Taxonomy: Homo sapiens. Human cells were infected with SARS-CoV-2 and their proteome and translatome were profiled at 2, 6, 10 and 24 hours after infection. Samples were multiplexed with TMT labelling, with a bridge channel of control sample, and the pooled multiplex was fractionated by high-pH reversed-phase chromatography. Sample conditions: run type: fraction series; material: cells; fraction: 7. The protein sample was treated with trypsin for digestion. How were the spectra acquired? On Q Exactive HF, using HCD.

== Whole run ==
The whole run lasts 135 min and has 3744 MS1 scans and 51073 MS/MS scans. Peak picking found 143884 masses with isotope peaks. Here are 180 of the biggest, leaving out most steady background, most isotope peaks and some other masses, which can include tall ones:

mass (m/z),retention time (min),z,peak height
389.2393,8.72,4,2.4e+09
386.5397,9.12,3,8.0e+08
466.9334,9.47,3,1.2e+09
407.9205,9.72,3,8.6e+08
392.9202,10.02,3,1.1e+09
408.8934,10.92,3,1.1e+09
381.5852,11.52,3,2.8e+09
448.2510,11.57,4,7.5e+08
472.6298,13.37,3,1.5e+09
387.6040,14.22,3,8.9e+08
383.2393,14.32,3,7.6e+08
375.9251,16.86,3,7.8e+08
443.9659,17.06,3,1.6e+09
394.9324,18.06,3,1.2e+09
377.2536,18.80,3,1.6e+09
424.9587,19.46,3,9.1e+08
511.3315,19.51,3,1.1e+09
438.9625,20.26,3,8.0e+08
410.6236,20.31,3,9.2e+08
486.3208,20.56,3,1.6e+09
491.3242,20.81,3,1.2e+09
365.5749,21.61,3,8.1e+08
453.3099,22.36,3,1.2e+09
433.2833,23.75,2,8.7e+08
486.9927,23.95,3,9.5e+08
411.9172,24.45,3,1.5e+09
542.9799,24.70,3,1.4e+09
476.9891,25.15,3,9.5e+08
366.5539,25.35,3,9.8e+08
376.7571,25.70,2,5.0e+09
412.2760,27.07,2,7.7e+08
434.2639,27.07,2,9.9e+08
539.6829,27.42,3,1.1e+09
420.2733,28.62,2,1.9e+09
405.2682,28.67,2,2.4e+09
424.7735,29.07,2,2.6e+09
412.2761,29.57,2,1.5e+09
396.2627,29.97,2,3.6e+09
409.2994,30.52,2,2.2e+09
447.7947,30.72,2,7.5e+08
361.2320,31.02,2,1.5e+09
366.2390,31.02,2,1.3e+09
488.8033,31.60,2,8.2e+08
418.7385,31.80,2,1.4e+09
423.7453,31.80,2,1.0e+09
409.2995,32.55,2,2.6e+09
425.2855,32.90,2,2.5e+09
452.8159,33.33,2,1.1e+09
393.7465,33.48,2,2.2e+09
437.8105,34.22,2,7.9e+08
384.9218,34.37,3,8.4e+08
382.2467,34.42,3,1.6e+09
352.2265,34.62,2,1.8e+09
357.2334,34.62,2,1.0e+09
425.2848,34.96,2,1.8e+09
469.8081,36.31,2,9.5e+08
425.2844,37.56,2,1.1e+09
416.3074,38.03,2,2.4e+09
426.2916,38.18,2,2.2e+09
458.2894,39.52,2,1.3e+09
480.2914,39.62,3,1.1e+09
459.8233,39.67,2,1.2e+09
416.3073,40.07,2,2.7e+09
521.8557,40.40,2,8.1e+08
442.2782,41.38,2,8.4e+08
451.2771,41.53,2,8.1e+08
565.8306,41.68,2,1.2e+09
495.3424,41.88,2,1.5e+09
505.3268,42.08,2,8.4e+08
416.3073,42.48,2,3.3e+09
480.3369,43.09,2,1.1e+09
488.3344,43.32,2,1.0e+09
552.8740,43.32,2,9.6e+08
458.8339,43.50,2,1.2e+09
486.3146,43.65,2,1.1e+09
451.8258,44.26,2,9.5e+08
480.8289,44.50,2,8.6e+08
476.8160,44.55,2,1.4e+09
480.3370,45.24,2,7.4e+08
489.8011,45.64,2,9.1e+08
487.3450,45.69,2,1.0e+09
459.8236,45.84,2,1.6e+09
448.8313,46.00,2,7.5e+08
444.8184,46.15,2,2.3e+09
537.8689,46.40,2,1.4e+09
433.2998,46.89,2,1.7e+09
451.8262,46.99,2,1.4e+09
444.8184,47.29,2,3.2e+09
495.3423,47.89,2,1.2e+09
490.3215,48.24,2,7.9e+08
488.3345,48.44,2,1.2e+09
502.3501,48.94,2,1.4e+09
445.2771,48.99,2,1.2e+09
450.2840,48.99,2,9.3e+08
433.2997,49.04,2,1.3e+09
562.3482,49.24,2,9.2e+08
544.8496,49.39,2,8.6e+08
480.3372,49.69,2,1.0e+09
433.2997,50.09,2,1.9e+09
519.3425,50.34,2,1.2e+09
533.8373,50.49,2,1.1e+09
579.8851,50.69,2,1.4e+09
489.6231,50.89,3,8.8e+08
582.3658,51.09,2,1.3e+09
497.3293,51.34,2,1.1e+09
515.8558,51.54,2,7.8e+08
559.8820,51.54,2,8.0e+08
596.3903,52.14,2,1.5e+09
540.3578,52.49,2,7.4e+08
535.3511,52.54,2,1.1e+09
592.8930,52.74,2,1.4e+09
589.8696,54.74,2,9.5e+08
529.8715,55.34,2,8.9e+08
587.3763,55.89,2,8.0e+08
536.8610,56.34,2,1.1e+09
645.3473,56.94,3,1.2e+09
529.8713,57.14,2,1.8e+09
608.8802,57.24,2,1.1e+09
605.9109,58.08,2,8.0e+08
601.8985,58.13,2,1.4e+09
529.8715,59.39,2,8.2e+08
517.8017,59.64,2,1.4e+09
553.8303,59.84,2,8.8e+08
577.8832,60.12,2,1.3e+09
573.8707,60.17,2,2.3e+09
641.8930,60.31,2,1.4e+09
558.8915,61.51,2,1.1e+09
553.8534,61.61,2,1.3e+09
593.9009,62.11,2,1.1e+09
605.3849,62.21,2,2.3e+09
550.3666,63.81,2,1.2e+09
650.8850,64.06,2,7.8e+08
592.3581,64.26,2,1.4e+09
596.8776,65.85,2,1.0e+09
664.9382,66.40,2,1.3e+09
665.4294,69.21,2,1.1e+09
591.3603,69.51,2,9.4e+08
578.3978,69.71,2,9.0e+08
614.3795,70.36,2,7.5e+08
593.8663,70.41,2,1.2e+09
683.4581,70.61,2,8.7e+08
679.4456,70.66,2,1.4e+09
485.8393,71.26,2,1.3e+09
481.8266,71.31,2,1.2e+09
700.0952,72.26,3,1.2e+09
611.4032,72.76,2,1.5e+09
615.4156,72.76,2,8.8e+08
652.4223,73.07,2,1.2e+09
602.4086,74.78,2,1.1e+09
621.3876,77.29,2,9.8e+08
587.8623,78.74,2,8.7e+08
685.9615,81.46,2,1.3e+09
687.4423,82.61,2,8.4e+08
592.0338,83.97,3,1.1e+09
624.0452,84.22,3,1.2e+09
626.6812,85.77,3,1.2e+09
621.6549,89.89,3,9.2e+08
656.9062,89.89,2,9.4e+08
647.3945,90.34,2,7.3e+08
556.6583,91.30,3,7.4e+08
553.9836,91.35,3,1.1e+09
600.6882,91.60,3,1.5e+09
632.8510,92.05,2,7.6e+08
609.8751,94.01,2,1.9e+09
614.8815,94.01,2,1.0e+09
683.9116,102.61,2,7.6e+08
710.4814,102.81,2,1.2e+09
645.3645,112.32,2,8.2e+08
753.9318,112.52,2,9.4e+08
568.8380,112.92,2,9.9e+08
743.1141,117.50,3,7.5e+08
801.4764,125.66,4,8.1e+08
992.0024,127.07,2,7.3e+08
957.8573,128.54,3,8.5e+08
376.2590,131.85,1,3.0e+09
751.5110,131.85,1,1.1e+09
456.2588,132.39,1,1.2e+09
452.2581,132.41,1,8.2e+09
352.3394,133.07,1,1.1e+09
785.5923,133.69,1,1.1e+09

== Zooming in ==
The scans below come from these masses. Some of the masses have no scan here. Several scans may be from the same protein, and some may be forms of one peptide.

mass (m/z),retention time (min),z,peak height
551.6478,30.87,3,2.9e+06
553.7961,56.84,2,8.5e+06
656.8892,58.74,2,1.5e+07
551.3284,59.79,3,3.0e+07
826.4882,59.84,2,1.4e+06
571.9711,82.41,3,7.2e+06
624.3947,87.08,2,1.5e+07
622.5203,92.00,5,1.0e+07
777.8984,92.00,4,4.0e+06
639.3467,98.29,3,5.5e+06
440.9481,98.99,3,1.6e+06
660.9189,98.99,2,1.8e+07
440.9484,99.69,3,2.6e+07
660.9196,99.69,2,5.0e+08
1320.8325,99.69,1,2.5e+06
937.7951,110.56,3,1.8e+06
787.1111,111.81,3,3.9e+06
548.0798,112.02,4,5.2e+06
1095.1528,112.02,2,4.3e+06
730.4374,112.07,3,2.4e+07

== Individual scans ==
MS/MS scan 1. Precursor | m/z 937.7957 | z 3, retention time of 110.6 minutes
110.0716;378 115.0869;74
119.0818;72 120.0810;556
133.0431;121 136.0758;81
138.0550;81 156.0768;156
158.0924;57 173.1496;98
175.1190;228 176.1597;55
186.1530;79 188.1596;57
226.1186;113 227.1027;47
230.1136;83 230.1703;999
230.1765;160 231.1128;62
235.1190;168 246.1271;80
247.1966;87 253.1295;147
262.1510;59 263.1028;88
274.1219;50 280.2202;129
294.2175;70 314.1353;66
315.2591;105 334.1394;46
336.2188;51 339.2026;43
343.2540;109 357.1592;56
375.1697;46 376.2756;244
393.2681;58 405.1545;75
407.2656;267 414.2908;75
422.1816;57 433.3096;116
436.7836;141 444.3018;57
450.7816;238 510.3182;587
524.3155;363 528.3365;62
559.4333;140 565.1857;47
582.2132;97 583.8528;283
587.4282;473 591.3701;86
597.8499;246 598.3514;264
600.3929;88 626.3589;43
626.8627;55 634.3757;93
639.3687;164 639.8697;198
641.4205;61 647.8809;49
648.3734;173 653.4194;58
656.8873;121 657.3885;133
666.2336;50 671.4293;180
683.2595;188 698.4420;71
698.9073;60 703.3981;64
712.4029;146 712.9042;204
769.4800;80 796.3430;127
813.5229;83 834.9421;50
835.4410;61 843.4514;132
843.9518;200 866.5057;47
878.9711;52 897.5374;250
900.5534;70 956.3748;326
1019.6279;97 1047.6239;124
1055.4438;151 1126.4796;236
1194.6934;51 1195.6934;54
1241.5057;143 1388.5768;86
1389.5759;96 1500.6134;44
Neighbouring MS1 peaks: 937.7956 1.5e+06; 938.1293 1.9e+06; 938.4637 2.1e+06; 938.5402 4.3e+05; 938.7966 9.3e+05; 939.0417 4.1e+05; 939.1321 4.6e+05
Shortlist:
- (+229.16)-K(+229.16)PESFFTQFDAVC(+57.02)LTC(+57.02)C(+57.02)SR (prob. 99%)
Protein: SUMO-activating enzyme subunit 1 (SAE1, Q9UBE0)
Assigned peaks:
175.12  y1
262.15  y2
422.18  y3
582.21  y4
683.26  y5
796.34  y6
956.37  y7
1055.44  y8
1126.48  y9
1241.51  y10
1388.58  y11
587.43  b1
294.22  b1²⁺
813.52  b3
407.27  b3²⁺
900.55  b4
450.78  b4²⁺
1047.62  b5
524.32  b5²⁺
1194.69  b6
597.85  b6²⁺
648.37  b7²⁺
712.40  b8²⁺
843.45  b10²⁺
878.97  b11²⁺
158.09  y1-NH3
405.15  y3-NH3
565.19  y4-NH3
666.23  y5-NH3
639.37  b7-H2O²⁺
703.40  b8-H2O²⁺
834.94  b10-NH3²⁺
559.43  a1
1019.63  a5
227.10  int. PE
230.11  int. TQ
246.13  int. C(+57.02)L-CO
263.10  int. FD
274.12  int. C(+57.02)L
314.14  int. PES
334.14  int. FDA
357.16  int. C(+57.02)LT-H2O
375.17  int. C(+57.02)LT
120.08  F immonium
133.04  C(cam) immonium
230.17  intact tag
598.35  b6²⁺ 13C
639.87  b7-H2O²⁺ 13C
712.90  b8²⁺ 13C
835.44  b10-NH3²⁺ 13C
843.95  b10²⁺ 13C
1195.69  b6 13C
1389.58  y11 13C

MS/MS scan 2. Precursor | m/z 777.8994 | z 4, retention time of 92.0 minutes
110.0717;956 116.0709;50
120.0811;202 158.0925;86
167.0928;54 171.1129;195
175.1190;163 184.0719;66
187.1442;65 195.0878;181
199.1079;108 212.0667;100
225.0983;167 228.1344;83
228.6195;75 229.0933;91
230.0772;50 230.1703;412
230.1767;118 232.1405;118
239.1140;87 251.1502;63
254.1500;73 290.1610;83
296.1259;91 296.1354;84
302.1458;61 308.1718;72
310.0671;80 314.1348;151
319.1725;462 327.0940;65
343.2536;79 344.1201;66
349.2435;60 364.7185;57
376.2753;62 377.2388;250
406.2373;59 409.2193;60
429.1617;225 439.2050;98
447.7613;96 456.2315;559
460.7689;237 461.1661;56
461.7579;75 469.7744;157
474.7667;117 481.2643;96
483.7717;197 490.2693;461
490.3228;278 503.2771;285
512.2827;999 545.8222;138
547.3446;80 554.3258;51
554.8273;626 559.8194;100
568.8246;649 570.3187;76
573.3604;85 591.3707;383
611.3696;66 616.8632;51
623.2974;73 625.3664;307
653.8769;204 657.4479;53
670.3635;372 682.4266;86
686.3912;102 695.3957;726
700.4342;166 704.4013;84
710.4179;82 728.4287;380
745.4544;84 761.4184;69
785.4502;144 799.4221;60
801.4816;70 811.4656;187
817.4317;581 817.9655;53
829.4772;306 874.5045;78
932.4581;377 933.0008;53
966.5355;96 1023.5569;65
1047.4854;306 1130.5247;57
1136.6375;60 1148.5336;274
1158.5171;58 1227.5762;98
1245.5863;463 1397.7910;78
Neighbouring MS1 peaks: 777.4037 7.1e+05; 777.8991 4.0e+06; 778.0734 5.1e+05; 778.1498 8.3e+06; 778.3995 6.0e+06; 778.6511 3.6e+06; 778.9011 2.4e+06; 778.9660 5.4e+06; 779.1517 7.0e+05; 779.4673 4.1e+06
Shortlist:
- (+229.16)-FLTHTHGLLGTLNNDPTDDFTLHSGR (prob. 99%)
Protein: Sushi domain-containing protein 2 (SUSD2, Q9UGT4)
Assigned peaks:
175.12  y1
232.14  y2
319.17  y3
456.23  y4
228.62  y4²⁺
670.36  y6
817.43  y7
409.22  y7²⁺
932.46  y8
1047.49  y9
1148.53  y10
1245.59  y11
623.30  y11²⁺
377.24  b1
490.32  b2
591.37  b3
728.43  b4
364.72  b4²⁺
829.48  b5
966.54  b6
483.77  b6²⁺
1023.56  b7
512.28  b7²⁺
1136.64  b8
568.82  b8²⁺
625.37  b9²⁺
653.88  b10²⁺
704.40  b11²⁺
817.97  b13²⁺
158.09  y1-NH3
302.15  y3-NH3
439.21  y4-NH3
799.42  y7-H2O
1130.52  y10-H2O
1227.58  y11-H2O
573.36  b3-H2O
710.42  b4-H2O
811.47  b5-H2O
406.24  b5-H2O²⁺
474.77  b6-H2O²⁺
503.28  b7-H2O²⁺
559.82  b8-H2O²⁺
695.40  b11-H2O²⁺
349.24  a1
700.43  a4
801.48  a5
167.09  int. HG-CO
171.11  int. GL
195.09  int. HG
199.11  int. PT
225.10  int. HS
228.13  int. LN
229.09  int. NN
230.08  int. ND
239.11  int. TH
251.15  int. LH
296.13  int. DPT-H2O
296.14  int. THG
308.17  int. HGL
314.13  int. DPT
344.12  int. NND
429.16  int. DPTD
110.07  H immonium
120.08  F immonium
230.17  intact tag

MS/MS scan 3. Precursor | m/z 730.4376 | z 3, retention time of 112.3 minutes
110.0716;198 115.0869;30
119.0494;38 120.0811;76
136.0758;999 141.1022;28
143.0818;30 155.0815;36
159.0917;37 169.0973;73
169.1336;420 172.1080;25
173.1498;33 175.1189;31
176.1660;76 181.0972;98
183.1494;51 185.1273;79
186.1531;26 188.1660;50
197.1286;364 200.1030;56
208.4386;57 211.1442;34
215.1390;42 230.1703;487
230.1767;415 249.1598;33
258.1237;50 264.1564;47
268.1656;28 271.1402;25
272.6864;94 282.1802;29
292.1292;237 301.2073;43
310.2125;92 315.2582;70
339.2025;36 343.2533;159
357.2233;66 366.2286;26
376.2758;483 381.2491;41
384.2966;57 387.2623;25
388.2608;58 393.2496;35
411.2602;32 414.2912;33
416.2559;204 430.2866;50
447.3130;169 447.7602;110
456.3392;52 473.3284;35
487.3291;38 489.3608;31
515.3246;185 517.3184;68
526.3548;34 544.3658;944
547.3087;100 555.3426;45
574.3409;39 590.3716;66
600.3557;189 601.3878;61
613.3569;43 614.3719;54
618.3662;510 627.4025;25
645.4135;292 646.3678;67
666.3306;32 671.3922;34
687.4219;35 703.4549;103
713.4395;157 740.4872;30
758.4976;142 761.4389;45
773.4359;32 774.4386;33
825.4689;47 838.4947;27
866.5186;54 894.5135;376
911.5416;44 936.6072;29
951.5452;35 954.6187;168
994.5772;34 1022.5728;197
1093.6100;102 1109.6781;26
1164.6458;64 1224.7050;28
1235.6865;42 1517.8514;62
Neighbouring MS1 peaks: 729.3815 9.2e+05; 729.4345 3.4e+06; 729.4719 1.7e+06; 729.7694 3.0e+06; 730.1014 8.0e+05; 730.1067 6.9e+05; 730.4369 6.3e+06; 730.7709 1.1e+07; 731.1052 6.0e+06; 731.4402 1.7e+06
Shortlist:
- (+229.16)-ISSTLYQAAAPVLTPAK(+229.16) (prob. 99%)
Protein: Dolichyl-diphosphooligosaccharide--protein glycosyltransferase subunit KCP2 (KRTCAP2, Q8N6L1)
Assigned peaks:
376.28  y1
447.31  y2
544.37  y3
272.69  y3²⁺
645.41  y4
758.50  y5
954.62  y7
343.25  b1
430.29  b2
517.32  b3
618.37  b4
894.51  b6
1022.57  b7
1093.61  b8
1164.65  b9
1235.69  b10
526.35  y3-H2O
627.40  y4-H2O
740.49  y5-H2O
936.61  y7-H2O
600.36  b4-H2O
713.44  b5-H2O
315.26  a1
590.37  a4
866.52  a6
994.58  a7
115.09  int. AA-CO
141.10  int. AP-CO
143.08  int. AA
169.10  int. AP
169.13  int. PV-CO
172.11  int. QA-CO
197.13  int. PV
200.10  int. QA
215.14  int. TL
268.17  int. APV
271.14  int. QAA
292.13  int. YQ
310.21  int. PVL
339.20  int. AAPV
381.25  int. APVL
411.26  int. PVLT
136.08  Y immonium
230.17  intact tag

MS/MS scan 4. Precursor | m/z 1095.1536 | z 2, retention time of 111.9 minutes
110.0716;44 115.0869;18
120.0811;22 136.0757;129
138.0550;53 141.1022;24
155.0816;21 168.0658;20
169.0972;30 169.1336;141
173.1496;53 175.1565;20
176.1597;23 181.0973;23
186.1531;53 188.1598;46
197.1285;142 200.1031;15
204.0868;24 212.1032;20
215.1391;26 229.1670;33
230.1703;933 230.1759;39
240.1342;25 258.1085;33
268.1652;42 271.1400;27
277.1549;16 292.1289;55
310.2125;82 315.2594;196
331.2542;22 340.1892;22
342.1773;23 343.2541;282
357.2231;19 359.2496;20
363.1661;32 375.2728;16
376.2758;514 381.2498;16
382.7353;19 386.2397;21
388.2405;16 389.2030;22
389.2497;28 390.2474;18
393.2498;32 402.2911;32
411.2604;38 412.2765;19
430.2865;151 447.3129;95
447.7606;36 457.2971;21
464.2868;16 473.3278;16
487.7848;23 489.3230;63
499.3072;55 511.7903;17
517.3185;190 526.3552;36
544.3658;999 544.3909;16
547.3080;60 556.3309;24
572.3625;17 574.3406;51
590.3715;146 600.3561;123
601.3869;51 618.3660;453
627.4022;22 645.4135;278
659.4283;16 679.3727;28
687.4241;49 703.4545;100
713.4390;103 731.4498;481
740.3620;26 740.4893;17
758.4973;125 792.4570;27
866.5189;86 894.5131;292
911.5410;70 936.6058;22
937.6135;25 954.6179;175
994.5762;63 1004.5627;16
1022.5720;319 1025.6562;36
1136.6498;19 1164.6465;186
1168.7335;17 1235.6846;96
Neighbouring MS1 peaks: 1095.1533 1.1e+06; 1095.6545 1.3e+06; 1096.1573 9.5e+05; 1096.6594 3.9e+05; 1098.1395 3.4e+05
The same neutral mass as scan 3, at another charge and at about the same time. Recurring here: that scan's b9, b10, y1, y2, y3, y4, y5 and y7.
Shortlist:
- (+229.16)-ISSTLYQAAAPVLTPAK(+229.16) (prob. 99%)
Protein: Dolichyl-diphosphooligosaccharide--protein glycosyltransferase subunit KCP2 (KRTCAP2, Q8N6L1)
Assigned peaks:
376.28  y1
447.31  y2
544.37  y3
645.41  y4
758.50  y5
954.62  y7
1025.66  y8
343.25  b1
430.29  b2
517.32  b3
618.37  b4
731.45  b5
894.51  b6
1022.57  b7
1164.65  b9
1235.68  b10
359.25  y1-NH3
526.36  y3-H2O
627.40  y4-H2O
740.49  y5-H2O
936.61  y7-H2O
412.28  b2-H2O
499.31  b3-H2O
600.36  b4-H2O
713.44  b5-H2O
1004.56  b7-H2O
315.26  a1
402.29  a2
489.32  a3
590.37  a4
703.45  a5
866.52  a6
994.58  a7
1136.65  a9
141.10  int. AP-CO
169.10  int. AP
169.13  int. PV-CO
197.13  int. PV
200.10  int. QA
215.14  int. TL
240.13  int. AAP
268.17  int. APV
271.14  int. QAA
277.15  int. LY
292.13  int. YQ
310.21  int. PVL
342.18  int. QAAA
363.17  int. YQA
381.25  int. APVL
389.20  int. SSTL
411.26  int. PVLT
136.08  Y immonium
230.17  intact tag
937.61  y7-H2O 13C

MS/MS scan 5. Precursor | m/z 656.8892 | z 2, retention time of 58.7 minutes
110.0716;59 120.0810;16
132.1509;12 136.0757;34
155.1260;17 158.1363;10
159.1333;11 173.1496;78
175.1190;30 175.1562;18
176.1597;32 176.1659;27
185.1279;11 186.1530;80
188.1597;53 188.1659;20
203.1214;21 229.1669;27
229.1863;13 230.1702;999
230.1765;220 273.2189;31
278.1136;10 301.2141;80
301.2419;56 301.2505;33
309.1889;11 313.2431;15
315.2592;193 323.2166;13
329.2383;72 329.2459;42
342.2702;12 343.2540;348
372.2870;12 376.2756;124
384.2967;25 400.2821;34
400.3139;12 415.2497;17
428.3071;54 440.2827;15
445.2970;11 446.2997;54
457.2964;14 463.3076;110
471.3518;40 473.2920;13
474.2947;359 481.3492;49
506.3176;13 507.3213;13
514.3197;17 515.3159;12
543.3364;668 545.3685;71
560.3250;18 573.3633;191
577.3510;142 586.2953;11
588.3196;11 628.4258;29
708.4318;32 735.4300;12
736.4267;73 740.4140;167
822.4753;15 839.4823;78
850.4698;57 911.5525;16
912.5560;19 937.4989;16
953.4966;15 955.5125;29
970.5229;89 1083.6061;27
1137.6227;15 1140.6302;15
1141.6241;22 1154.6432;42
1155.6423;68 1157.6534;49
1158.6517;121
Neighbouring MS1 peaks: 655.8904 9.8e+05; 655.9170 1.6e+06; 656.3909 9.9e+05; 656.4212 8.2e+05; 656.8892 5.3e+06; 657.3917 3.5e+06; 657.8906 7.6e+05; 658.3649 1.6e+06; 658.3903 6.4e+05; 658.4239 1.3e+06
Shortlist:
- (+229.16)-LMVYNSK(+229.16) (prob. 99%)
Protein: Golgi reassembly-stacking protein 1 (GORASP1, Q9BQQ3)
Assigned peaks:
376.28  y1
463.31  y2
577.35  y3
740.41  y4
839.48  y5
970.52  y6
343.25  b1
474.29  b2
573.36  b3
736.43  b4
850.47  b5
937.50  b6
445.30  y2-H2O
560.33  y3-NH3
953.50  y6-NH3
315.26  a1
446.30  a2
545.37  a3
708.43  a4
822.48  a5
136.08  Y immonium
230.17  intact tag

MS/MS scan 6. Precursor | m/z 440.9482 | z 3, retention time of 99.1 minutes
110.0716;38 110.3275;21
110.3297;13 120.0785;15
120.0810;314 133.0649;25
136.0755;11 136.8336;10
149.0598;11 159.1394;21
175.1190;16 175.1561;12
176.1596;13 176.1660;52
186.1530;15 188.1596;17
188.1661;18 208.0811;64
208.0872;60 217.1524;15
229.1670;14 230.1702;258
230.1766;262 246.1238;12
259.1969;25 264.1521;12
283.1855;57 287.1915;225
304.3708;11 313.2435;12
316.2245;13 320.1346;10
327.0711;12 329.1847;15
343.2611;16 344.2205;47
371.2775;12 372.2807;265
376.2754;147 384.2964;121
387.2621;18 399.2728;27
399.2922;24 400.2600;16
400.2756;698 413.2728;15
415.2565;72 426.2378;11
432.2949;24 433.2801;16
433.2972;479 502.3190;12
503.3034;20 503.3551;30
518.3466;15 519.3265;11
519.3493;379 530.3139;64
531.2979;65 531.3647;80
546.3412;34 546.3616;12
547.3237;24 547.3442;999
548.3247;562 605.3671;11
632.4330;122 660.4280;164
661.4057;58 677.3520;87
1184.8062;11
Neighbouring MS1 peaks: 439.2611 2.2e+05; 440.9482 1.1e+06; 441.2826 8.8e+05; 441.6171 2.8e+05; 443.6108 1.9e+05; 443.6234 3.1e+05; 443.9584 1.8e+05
Shortlist:
- (+229.16)-GLFIIDGK(+229.16) (prob. 99%)
Protein: Peroxiredoxin-2 (PRDX2, P32119)
Assigned peaks:
376.28  y1
433.30  y2
217.15  y2²⁺
548.32  y3
661.41  y4
287.19  b1
400.28  b2
547.34  b3
660.43  b4
530.31  y3-H2O
531.30  y3-NH3
259.20  a1
372.28  a2
519.35  a3
632.43  a4
120.08  F immonium
230.17  intact tag

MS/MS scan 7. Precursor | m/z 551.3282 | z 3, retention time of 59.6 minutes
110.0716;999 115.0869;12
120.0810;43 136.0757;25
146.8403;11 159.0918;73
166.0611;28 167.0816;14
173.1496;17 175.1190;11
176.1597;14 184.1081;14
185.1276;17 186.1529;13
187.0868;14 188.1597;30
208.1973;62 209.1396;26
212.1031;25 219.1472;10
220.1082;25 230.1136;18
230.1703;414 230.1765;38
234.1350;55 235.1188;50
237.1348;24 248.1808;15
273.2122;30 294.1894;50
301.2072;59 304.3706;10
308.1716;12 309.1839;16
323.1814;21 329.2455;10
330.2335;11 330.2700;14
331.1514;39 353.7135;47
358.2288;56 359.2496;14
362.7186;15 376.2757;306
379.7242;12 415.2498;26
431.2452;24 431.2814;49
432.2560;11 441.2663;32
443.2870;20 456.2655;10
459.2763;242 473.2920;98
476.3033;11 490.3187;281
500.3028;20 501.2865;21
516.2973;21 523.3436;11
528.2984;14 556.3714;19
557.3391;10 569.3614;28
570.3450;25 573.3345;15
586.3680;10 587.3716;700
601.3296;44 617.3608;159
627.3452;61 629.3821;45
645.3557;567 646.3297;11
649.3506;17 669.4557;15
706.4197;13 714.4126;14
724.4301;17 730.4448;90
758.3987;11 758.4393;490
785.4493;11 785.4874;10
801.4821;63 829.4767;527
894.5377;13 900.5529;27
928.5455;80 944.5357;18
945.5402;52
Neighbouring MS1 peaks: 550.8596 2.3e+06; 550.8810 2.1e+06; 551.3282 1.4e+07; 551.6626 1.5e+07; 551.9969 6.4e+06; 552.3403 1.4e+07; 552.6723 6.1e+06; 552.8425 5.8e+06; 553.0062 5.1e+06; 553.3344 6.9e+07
Shortlist:
- (+229.16)-AGTWLAVHPNK(+229.16) (prob. 99%)
Protein: Sushi domain-containing protein 2 (SUSD2, Q9UGT4)
Assigned peaks:
376.28  y1
490.32  y2
587.37  y3
294.19  y3²⁺
724.43  y4
362.72  y4²⁺
894.54  y6
432.26  y9³⁺
301.21  b1
358.23  b2
459.28  b3
645.36  b4
758.44  b5
829.48  b6
928.55  b7
359.25  y1-NH3
473.29  y2-NH3
569.36  y3-H2O
570.35  y3-NH3
706.42  y4-H2O
441.27  b3-H2O
627.35  b4-H2O
273.21  a1
330.23  a2
431.28  a3
617.36  a4
730.44  a5
801.48  a6
900.55  a7
184.11  int. PN-CO
185.13  int. LA
209.14  int. VH-CO
212.10  int. PN
235.12  int. HP
237.13  int. VH
308.17  int. AVH
110.07  H immonium
159.09  W immonium
230.17  intact tag

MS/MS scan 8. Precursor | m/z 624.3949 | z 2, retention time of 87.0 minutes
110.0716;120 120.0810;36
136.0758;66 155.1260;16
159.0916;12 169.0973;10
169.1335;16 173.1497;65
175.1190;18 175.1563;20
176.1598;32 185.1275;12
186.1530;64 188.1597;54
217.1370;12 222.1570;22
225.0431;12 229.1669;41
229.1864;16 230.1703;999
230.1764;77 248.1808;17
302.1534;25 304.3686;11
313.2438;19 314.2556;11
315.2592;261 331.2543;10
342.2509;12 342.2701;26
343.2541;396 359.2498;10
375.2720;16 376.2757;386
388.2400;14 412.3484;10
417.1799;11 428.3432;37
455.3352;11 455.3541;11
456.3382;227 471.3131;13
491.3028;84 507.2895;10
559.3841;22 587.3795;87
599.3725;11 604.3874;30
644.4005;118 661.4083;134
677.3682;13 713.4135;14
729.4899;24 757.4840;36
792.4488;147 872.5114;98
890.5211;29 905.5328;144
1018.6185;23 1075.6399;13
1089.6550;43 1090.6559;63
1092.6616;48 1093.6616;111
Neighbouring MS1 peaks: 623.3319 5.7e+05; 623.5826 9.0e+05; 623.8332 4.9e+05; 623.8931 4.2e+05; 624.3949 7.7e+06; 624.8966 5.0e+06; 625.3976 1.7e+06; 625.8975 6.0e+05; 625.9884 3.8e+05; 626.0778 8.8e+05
Shortlist:
- (+229.16)-IIMGLDK(+229.16) (prob. 99%)
Protein: Nuclear cap-binding protein subunit 2 (NCBP2, P52298)
Assigned peaks:
376.28  y1
491.30  y2
604.39  y3
661.41  y4
792.45  y5
905.53  y6
343.25  b1
456.34  b2
587.38  b3
644.40  b4
757.48  b5
872.51  b6
359.25  y1-NH3
315.26  a1
428.34  a2
559.38  a3
729.49  a5
302.15  int. IMG
417.18  int. MGLD
230.17  intact tag

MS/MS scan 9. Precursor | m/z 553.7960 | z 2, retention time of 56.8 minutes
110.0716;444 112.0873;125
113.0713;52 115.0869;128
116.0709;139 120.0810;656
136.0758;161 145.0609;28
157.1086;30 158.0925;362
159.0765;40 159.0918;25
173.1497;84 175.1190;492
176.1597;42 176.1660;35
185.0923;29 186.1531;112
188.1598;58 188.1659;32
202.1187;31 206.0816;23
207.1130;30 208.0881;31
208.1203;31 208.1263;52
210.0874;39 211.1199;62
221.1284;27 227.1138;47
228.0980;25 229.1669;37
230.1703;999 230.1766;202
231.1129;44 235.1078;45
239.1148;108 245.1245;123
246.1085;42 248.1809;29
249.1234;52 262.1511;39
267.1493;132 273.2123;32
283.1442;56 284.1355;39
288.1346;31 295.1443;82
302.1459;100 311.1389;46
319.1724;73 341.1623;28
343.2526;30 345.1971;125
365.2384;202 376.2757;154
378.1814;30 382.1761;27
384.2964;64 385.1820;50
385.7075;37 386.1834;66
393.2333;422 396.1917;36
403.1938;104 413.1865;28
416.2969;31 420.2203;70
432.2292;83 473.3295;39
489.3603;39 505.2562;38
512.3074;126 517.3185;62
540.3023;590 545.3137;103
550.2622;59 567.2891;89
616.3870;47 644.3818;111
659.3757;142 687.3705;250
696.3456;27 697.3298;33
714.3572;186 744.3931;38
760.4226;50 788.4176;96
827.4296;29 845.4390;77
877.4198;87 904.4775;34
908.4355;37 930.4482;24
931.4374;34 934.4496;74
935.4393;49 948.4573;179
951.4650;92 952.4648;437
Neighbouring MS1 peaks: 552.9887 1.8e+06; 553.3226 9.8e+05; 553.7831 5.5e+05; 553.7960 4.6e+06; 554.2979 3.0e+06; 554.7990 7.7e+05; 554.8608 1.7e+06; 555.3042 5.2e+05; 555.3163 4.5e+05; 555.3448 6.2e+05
Shortlist:
- (+229.16)-YFFTGSR (prob. 99%)
Protein: Elongator complex protein 2 (ELP2, Q6IA86)
Assigned peaks:
175.12  y1
262.15  y2
319.17  y3
420.22  y4
567.29  y5
714.36  y6
393.23  b1
540.30  b2
687.37  b3
788.42  b4
845.44  b5
157.11  y1-H2O
158.09  y1-NH3
245.12  y2-NH3
302.15  y3-NH3
403.19  y4-NH3
550.26  y5-NH3
696.35  y6-H2O
697.33  y6-NH3
827.43  b5-H2O
365.24  a1
512.31  a2
659.38  a3
760.42  a4
145.06  int. GS
159.08  int. TG
221.13  int. FT-CO
228.10  int. TGS-H2O
231.11  int. FT-H2O
246.11  int. TGS
249.12  int. FT
267.15  int. FF-CO
295.14  int. FF
378.18  int. FFT-H2O
396.19  int. FFT
112.09  R-NH3 immonium
120.08  F immonium
136.08  Y immonium
230.17  intact tag

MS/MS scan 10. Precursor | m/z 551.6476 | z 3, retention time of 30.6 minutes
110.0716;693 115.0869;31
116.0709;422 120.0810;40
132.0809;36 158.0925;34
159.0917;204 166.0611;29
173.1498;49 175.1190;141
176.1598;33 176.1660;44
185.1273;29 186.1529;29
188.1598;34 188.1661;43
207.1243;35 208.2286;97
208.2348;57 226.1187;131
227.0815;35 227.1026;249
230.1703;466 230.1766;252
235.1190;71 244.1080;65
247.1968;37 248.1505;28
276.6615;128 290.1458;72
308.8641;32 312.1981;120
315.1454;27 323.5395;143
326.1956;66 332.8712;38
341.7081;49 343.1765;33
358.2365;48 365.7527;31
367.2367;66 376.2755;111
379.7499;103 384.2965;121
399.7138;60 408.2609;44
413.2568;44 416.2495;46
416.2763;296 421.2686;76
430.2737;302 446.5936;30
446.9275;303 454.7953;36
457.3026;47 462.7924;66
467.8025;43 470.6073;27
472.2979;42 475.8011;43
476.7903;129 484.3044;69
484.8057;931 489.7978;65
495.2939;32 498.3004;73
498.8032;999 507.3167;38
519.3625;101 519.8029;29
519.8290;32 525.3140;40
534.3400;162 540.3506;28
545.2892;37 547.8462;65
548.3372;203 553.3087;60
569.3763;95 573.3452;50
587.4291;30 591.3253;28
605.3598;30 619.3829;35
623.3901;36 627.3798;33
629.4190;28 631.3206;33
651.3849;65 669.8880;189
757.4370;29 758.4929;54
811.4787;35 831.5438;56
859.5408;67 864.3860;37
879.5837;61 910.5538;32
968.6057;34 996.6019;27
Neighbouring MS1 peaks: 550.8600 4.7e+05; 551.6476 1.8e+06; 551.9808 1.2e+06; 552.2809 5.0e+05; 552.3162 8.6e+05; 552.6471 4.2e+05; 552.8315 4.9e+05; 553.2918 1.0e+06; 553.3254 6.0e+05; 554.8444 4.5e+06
Shortlist:
- (+229.16)-K(+229.16)GNTHVWGAQP (prob. 99%)
Protein: Sushi domain-containing protein 2 (SUSD2, Q9UGT4)
Assigned peaks:
116.07  y1
587.43  b1
758.49  b3
379.75  b3²⁺
859.54  b4
430.27  b4²⁺
996.60  b5
498.80  b5²⁺
548.34  b6²⁺
669.89  b8²⁺
226.12  y2-H2O
227.10  y2-NH3
421.27  b4-H2O²⁺
489.80  b5-H2O²⁺
831.54  a4
968.61  a5
315.15  int. WGA
343.18  int. VWG
110.07  H immonium
159.09  W immonium
230.17  intact tag

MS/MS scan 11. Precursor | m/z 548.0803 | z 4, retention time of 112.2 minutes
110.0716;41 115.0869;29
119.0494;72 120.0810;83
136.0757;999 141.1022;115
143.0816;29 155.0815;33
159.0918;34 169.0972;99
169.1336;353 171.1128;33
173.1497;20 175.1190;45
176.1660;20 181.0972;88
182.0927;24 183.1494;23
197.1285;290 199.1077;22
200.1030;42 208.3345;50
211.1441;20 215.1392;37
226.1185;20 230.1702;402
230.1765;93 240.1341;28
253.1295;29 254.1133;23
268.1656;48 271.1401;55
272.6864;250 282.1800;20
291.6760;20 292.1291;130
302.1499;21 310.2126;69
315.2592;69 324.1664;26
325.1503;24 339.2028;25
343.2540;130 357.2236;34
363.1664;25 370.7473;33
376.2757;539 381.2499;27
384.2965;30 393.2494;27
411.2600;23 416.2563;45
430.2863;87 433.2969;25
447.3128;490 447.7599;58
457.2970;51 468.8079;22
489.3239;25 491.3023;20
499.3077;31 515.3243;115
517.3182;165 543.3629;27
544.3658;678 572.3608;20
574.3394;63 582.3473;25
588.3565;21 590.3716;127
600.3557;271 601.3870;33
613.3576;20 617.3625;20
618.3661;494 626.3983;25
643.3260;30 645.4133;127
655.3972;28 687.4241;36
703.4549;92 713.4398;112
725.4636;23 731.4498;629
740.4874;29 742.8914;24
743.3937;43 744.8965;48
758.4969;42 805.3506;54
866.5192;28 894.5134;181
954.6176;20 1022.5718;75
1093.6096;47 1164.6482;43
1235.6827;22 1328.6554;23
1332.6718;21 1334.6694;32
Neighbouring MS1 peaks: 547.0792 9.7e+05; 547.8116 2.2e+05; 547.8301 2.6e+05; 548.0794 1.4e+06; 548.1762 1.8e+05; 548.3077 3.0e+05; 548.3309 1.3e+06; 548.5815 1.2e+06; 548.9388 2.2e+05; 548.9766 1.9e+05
The same neutral mass as scan 4, in a different charge state and at about the same time. Shared peaks include scan 4's b9, b10, y1, y2, y3, y4, y5 and y7.
Shortlist:
- (+229.16)-ISSTLYQAAAPVLTPAK(+229.16) (prob. 99%)
Protein: Dolichyl-diphosphooligosaccharide--protein glycosyltransferase subunit KCP2 (KRTCAP2, Q8N6L1)
Assigned peaks:
376.28  y1
447.31  y2
544.37  y3
272.69  y3²⁺
645.41  y4
758.50  y5
954.62  y7
343.25  b1
430.29  b2
517.32  b3
618.37  b4
731.45  b5
894.51  b6
1022.57  b7
1093.61  b8
1164.65  b9
1235.68  b10
740.49  y5-H2O
370.75  y5-H2O²⁺
468.81  y7-H2O²⁺
499.31  b3-H2O
600.36  b4-H2O
713.44  b5-H2O
315.26  a1
489.32  a3
590.37  a4
703.45  a5
866.52  a6
115.09  int. AA-CO
141.10  int. AP-CO
143.08  int. AA
169.10  int. AP
169.13  int. PV-CO
171.11  int. TP-CO
181.10  int. TP-H2O
197.13  int. PV
199.11  int. TP
200.10  int. QA
215.14  int. TL
240.13  int. AAP
268.17  int. APV
271.14  int. QAA
292.13  int. YQ
310.21  int. PVL
339.20  int. AAPV
363.17  int. YQA
381.25  int. APVL
411.26  int. PVLT
136.08  Y immonium
230.17  intact tag

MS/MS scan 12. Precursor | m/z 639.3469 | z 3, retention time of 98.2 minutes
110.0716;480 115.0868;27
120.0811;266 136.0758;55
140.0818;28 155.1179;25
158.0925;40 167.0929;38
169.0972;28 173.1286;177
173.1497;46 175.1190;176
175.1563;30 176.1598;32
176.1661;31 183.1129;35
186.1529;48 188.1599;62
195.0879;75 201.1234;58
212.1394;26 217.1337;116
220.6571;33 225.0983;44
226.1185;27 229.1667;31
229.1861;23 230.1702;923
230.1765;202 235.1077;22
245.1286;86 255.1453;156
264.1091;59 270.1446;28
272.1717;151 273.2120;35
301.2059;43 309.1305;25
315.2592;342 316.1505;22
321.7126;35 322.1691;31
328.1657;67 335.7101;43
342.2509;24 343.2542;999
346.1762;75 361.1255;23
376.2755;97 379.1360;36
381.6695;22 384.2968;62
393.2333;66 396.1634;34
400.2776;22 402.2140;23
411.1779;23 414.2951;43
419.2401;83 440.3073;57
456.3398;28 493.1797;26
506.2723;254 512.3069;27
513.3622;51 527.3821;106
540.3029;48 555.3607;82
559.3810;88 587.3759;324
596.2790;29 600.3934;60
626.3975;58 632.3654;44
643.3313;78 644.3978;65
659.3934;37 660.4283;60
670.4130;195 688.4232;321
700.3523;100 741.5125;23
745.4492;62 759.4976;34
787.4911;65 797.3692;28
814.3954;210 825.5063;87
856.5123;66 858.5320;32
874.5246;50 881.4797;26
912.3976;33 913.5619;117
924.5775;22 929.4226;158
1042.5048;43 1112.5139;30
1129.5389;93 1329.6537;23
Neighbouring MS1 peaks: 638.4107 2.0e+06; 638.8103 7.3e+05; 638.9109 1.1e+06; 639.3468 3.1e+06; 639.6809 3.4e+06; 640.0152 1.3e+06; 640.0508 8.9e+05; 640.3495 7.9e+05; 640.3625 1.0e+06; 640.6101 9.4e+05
Shortlist:
- (+229.16)-IPFTVSLDNGHSFPR (prob. 99%)
Protein: Sushi domain-containing protein 2 (SUSD2, Q9UGT4)
Assigned peaks:
175.12  y1
272.17  y2
419.24  y3
506.27  y4
643.33  y5
322.17  y5²⁺
700.35  y6
814.40  y7
929.42  y8
1042.50  y9
1129.54  y10
1329.65  y12
343.25  b1
440.31  b2
587.38  b3
688.42  b4
787.49  b5
874.52  b6
158.09  y1-NH3
255.15  y2-NH3
402.21  y3-NH3
245.13  y4-NH3²⁺
797.37  y7-NH3
912.40  y8-NH3
1112.51  y10-NH3
670.41  b4-H2O
856.51  b6-H2O
315.26  a1
559.38  a3
660.43  a4
759.50  a5
167.09  int. GH-CO
173.13  int. TV-CO
183.11  int. TV-H2O
195.09  int. GH
201.12  int. TV
225.10  int. HS
235.11  int. SF
309.13  int. NGH
316.15  int. SLD
328.17  int. PFT-H2O
346.18  int. PFT
396.16  int. NGHS
110.07  H immonium
120.08  F immonium
230.17  intact tag

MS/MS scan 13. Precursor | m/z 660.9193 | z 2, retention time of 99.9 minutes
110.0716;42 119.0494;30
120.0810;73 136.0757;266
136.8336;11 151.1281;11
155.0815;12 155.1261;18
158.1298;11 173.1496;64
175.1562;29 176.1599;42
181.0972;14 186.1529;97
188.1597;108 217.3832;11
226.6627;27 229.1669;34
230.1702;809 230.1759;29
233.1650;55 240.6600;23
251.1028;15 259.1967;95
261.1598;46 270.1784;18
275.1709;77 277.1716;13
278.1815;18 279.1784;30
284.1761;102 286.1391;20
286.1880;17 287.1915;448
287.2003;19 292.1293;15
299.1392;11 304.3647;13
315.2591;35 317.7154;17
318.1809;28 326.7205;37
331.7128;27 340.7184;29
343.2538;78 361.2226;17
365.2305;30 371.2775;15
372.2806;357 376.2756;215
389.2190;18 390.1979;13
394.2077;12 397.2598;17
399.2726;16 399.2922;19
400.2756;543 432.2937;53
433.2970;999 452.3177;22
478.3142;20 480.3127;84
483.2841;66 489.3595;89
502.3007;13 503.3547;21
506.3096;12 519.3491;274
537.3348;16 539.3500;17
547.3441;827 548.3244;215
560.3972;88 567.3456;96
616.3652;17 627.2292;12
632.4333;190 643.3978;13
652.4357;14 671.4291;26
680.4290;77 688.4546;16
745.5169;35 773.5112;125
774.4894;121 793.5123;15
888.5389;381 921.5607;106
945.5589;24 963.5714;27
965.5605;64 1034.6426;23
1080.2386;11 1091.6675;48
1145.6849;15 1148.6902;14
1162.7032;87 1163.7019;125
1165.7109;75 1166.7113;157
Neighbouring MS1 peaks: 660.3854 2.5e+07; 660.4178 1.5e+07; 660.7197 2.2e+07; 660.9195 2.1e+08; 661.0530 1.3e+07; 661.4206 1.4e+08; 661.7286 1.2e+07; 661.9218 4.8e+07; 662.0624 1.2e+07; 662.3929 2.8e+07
The same neutral mass as scan 6, in a different charge state. Shared peaks include that scan's b1, b2, b3, y1, y2 and y3.
Shortlist:
- (+229.16)-GLFIIDGK(+229.16) (prob. 99%)
Protein: Peroxiredoxin-2 (PRDX2, P32119)
Assigned peaks:
376.28  y1
433.30  y2
548.32  y3
774.49  y5
921.56  y6
1034.64  y7
287.19  b1
400.28  b2
547.34  b3
773.51  b5
888.54  b6
945.56  b7
643.40  y4-H2O
259.20  a1
372.28  a2
519.35  a3
745.52  a5
233.17  int. LF-CO
261.16  int. LF
286.14  int. IDG
120.08  F immonium
230.17  intact tag
Another precursor seems to contribute: (+229.16)-LHSLLGDYYQAIK(+229.16)/3 at m/z 660.38, with b2 480.31, y2 489.36, y3 560.40, b3 567.35, b4 680.43, y4 688.45, b5 793.51, b7 965.56

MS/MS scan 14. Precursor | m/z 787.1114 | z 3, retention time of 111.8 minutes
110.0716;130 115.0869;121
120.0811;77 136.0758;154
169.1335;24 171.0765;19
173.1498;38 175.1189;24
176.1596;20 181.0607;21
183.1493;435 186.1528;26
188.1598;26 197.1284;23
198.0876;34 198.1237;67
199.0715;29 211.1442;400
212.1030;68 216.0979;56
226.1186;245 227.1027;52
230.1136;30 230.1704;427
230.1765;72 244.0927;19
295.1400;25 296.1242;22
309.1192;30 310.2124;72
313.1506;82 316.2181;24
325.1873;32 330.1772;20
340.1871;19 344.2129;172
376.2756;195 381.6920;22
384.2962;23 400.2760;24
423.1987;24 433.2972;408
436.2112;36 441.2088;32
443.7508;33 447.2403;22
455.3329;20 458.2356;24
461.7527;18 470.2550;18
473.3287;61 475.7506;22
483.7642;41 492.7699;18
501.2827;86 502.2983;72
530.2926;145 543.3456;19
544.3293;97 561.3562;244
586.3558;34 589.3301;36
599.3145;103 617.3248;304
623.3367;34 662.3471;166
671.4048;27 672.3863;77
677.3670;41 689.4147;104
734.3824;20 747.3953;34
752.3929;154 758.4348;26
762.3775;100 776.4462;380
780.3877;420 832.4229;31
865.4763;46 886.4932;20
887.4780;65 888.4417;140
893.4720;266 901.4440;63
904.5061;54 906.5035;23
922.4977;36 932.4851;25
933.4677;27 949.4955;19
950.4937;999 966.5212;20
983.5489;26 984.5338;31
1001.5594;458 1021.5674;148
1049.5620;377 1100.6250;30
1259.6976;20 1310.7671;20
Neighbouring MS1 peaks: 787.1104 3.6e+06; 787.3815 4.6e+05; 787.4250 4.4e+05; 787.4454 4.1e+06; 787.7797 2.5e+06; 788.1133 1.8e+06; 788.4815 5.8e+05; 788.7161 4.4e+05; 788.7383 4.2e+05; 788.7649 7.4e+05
Shortlist:
- (+229.16)-NWSYLGVPIVPQSQQGK(+229.16) (prob. 99%)
Protein: Syntaxin-binding protein 3 (STXBP3, O00186)
Assigned peaks:
376.28  y1
433.30  y2
561.36  y3
689.41  y4
776.45  y5
904.51  y6
1001.56  y7
501.28  y7²⁺
1100.63  y8
1310.77  y10
344.21  b1
530.29  b2
617.32  b3
780.39  b4
893.47  b5
950.49  b6
1049.56  b7
1259.70  b9
543.35  y3-H2O
544.33  y3-NH3
671.40  y4-H2O
672.39  y4-NH3
758.43  y5-H2O
886.49  y6-H2O
887.48  y6-NH3
443.75  y6-H2O²⁺
983.55  y7-H2O
984.53  y7-NH3
492.77  y7-NH3²⁺
599.31  b3-H2O
762.38  b4-H2O
932.49  b6-H2O
933.47  b6-NH3
316.22  a1
502.30  a2
589.33  a3
752.39  a4
865.48  a5
922.50  a6
1021.57  a7
169.13  int. VP-CO
183.15  int. PI-CO
197.13  int. VP
198.09  int. QS-H2O
198.12  int. PQ-CO
211.14  int. PI
216.10  int. QS
226.12  int. PQ
295.14  int. PQS-H2O
310.21  int. VPI
313.15  int. PQS
325.19  int. VPQ
441.21  int. PQSQ
136.08  Y immonium
230.17  intact tag

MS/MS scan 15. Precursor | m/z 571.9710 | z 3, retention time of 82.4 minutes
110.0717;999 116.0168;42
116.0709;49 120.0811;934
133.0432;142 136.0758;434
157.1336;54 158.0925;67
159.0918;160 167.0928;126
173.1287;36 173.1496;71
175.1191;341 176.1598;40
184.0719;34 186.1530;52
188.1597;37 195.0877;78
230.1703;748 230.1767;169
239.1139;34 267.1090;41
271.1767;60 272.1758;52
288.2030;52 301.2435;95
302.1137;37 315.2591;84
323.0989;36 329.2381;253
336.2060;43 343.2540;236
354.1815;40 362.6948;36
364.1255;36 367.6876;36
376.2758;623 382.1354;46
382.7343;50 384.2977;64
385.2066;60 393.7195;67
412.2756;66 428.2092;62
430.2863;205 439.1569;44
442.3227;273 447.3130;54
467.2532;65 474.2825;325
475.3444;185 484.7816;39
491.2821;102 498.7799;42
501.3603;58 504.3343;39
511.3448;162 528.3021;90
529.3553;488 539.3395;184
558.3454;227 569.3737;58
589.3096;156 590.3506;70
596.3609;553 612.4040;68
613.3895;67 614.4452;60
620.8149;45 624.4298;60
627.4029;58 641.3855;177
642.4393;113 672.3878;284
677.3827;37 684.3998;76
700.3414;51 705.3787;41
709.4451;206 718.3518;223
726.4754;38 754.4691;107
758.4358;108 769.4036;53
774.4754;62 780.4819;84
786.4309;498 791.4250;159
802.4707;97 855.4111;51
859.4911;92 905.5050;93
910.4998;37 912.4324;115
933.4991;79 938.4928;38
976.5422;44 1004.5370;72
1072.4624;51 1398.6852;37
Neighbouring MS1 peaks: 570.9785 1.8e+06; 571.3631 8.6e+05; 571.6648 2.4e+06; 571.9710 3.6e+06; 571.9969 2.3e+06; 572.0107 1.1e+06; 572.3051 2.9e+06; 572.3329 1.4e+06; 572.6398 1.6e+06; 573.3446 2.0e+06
Shortlist:
- (+229.16)-VLSLC(+57.02)GHEDWIR (prob. 99%)
Protein: Elongator complex protein 2 (ELP2, Q6IA86)
Assigned peaks:
175.12  y1
288.20  y2
474.28  y3
589.31  y4
718.35  y5
855.41  y6
428.21  y6²⁺
912.43  y7
1072.46  y8
329.24  b1
442.32  b2
529.36  b3
642.44  b4
802.47  b5
859.49  b6
498.78  b7²⁺
620.81  b9²⁺
158.09  y1-NH3
271.18  y2-NH3
700.34  y5-H2O
511.34  b3-H2O
624.43  b4-H2O
301.24  a1
501.36  a3
614.45  a4
774.48  a5
364.13  int. HED-H2O
382.14  int. HED
439.16  int. GHED
110.07  H immonium
133.04  C(cam) immonium
159.09  W immonium
230.17  intact tag

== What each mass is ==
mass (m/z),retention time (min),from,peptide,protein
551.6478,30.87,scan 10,(+229.16)-K(+229.16)GNTHVWGAQP,SUSD2
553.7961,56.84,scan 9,(+229.16)-YFFTGSR,ELP2
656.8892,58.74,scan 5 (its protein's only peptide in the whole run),(+229.16)-LMVYNSK(+229.16),GORASP1 (rests on one peptide)
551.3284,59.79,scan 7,(+229.16)-AGTWLAVHPNK(+229.16),SUSD2
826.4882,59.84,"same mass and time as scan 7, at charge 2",(+229.16)-AGTWLAVHPNK(+229.16),SUSD2
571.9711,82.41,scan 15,(+229.16)-VLSLC(+57.02)GHEDWIR,ELP2
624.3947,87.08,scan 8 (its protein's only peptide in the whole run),(+229.16)-IIMGLDK(+229.16),NCBP2 (rests on one peptide)
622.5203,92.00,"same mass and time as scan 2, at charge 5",(+229.16)-FLTHTHGLLGTLNNDPTDDFTLHSGR,SUSD2
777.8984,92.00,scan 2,(+229.16)-FLTHTHGLLGTLNNDPTDDFTLHSGR,SUSD2
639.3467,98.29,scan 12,(+229.16)-IPFTVSLDNGHSFPR,SUSD2
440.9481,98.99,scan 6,(+229.16)-GLFIIDGK(+229.16),PRDX2
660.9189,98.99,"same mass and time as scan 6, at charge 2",(+229.16)-GLFIIDGK(+229.16),PRDX2
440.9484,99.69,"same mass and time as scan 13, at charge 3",(+229.16)-GLFIIDGK(+229.16),PRDX2
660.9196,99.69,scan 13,(+229.16)-GLFIIDGK(+229.16),PRDX2
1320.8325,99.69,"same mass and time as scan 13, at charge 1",(+229.16)-GLFIIDGK(+229.16),PRDX2
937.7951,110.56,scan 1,(+229.16)-K(+229.16)PESFFTQFDAVC(+57.02)LTC(+57.02)C(+57.02)SR,SAE1
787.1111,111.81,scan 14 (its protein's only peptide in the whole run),(+229.16)-NWSYLGVPIVPQSQQGK(+229.16),STXBP3 (rests on one peptide)
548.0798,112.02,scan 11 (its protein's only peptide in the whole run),(+229.16)-ISSTLYQAAAPVLTPAK(+229.16),KRTCAP2 (rests on one peptide)
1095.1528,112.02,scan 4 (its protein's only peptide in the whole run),(+229.16)-ISSTLYQAAAPVLTPAK(+229.16),KRTCAP2 (rests on one peptide)
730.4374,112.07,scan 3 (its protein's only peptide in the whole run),(+229.16)-ISSTLYQAAAPVLTPAK(+229.16),KRTCAP2 (rests on one peptide)

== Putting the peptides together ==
- Scans 2, 7, 10 and 12: 4 peptides of Sushi domain-containing protein 2 (SUSD2, Q9UGT4). These scans cover residues 126-151, 588-613 and 812-822 of its 822 residues.
- Scans 9 and 15: 2 peptides of Elongator complex protein 2 (ELP2, Q6IA86). These scans cover residues 200-211 and 683-689 of its 826 residues.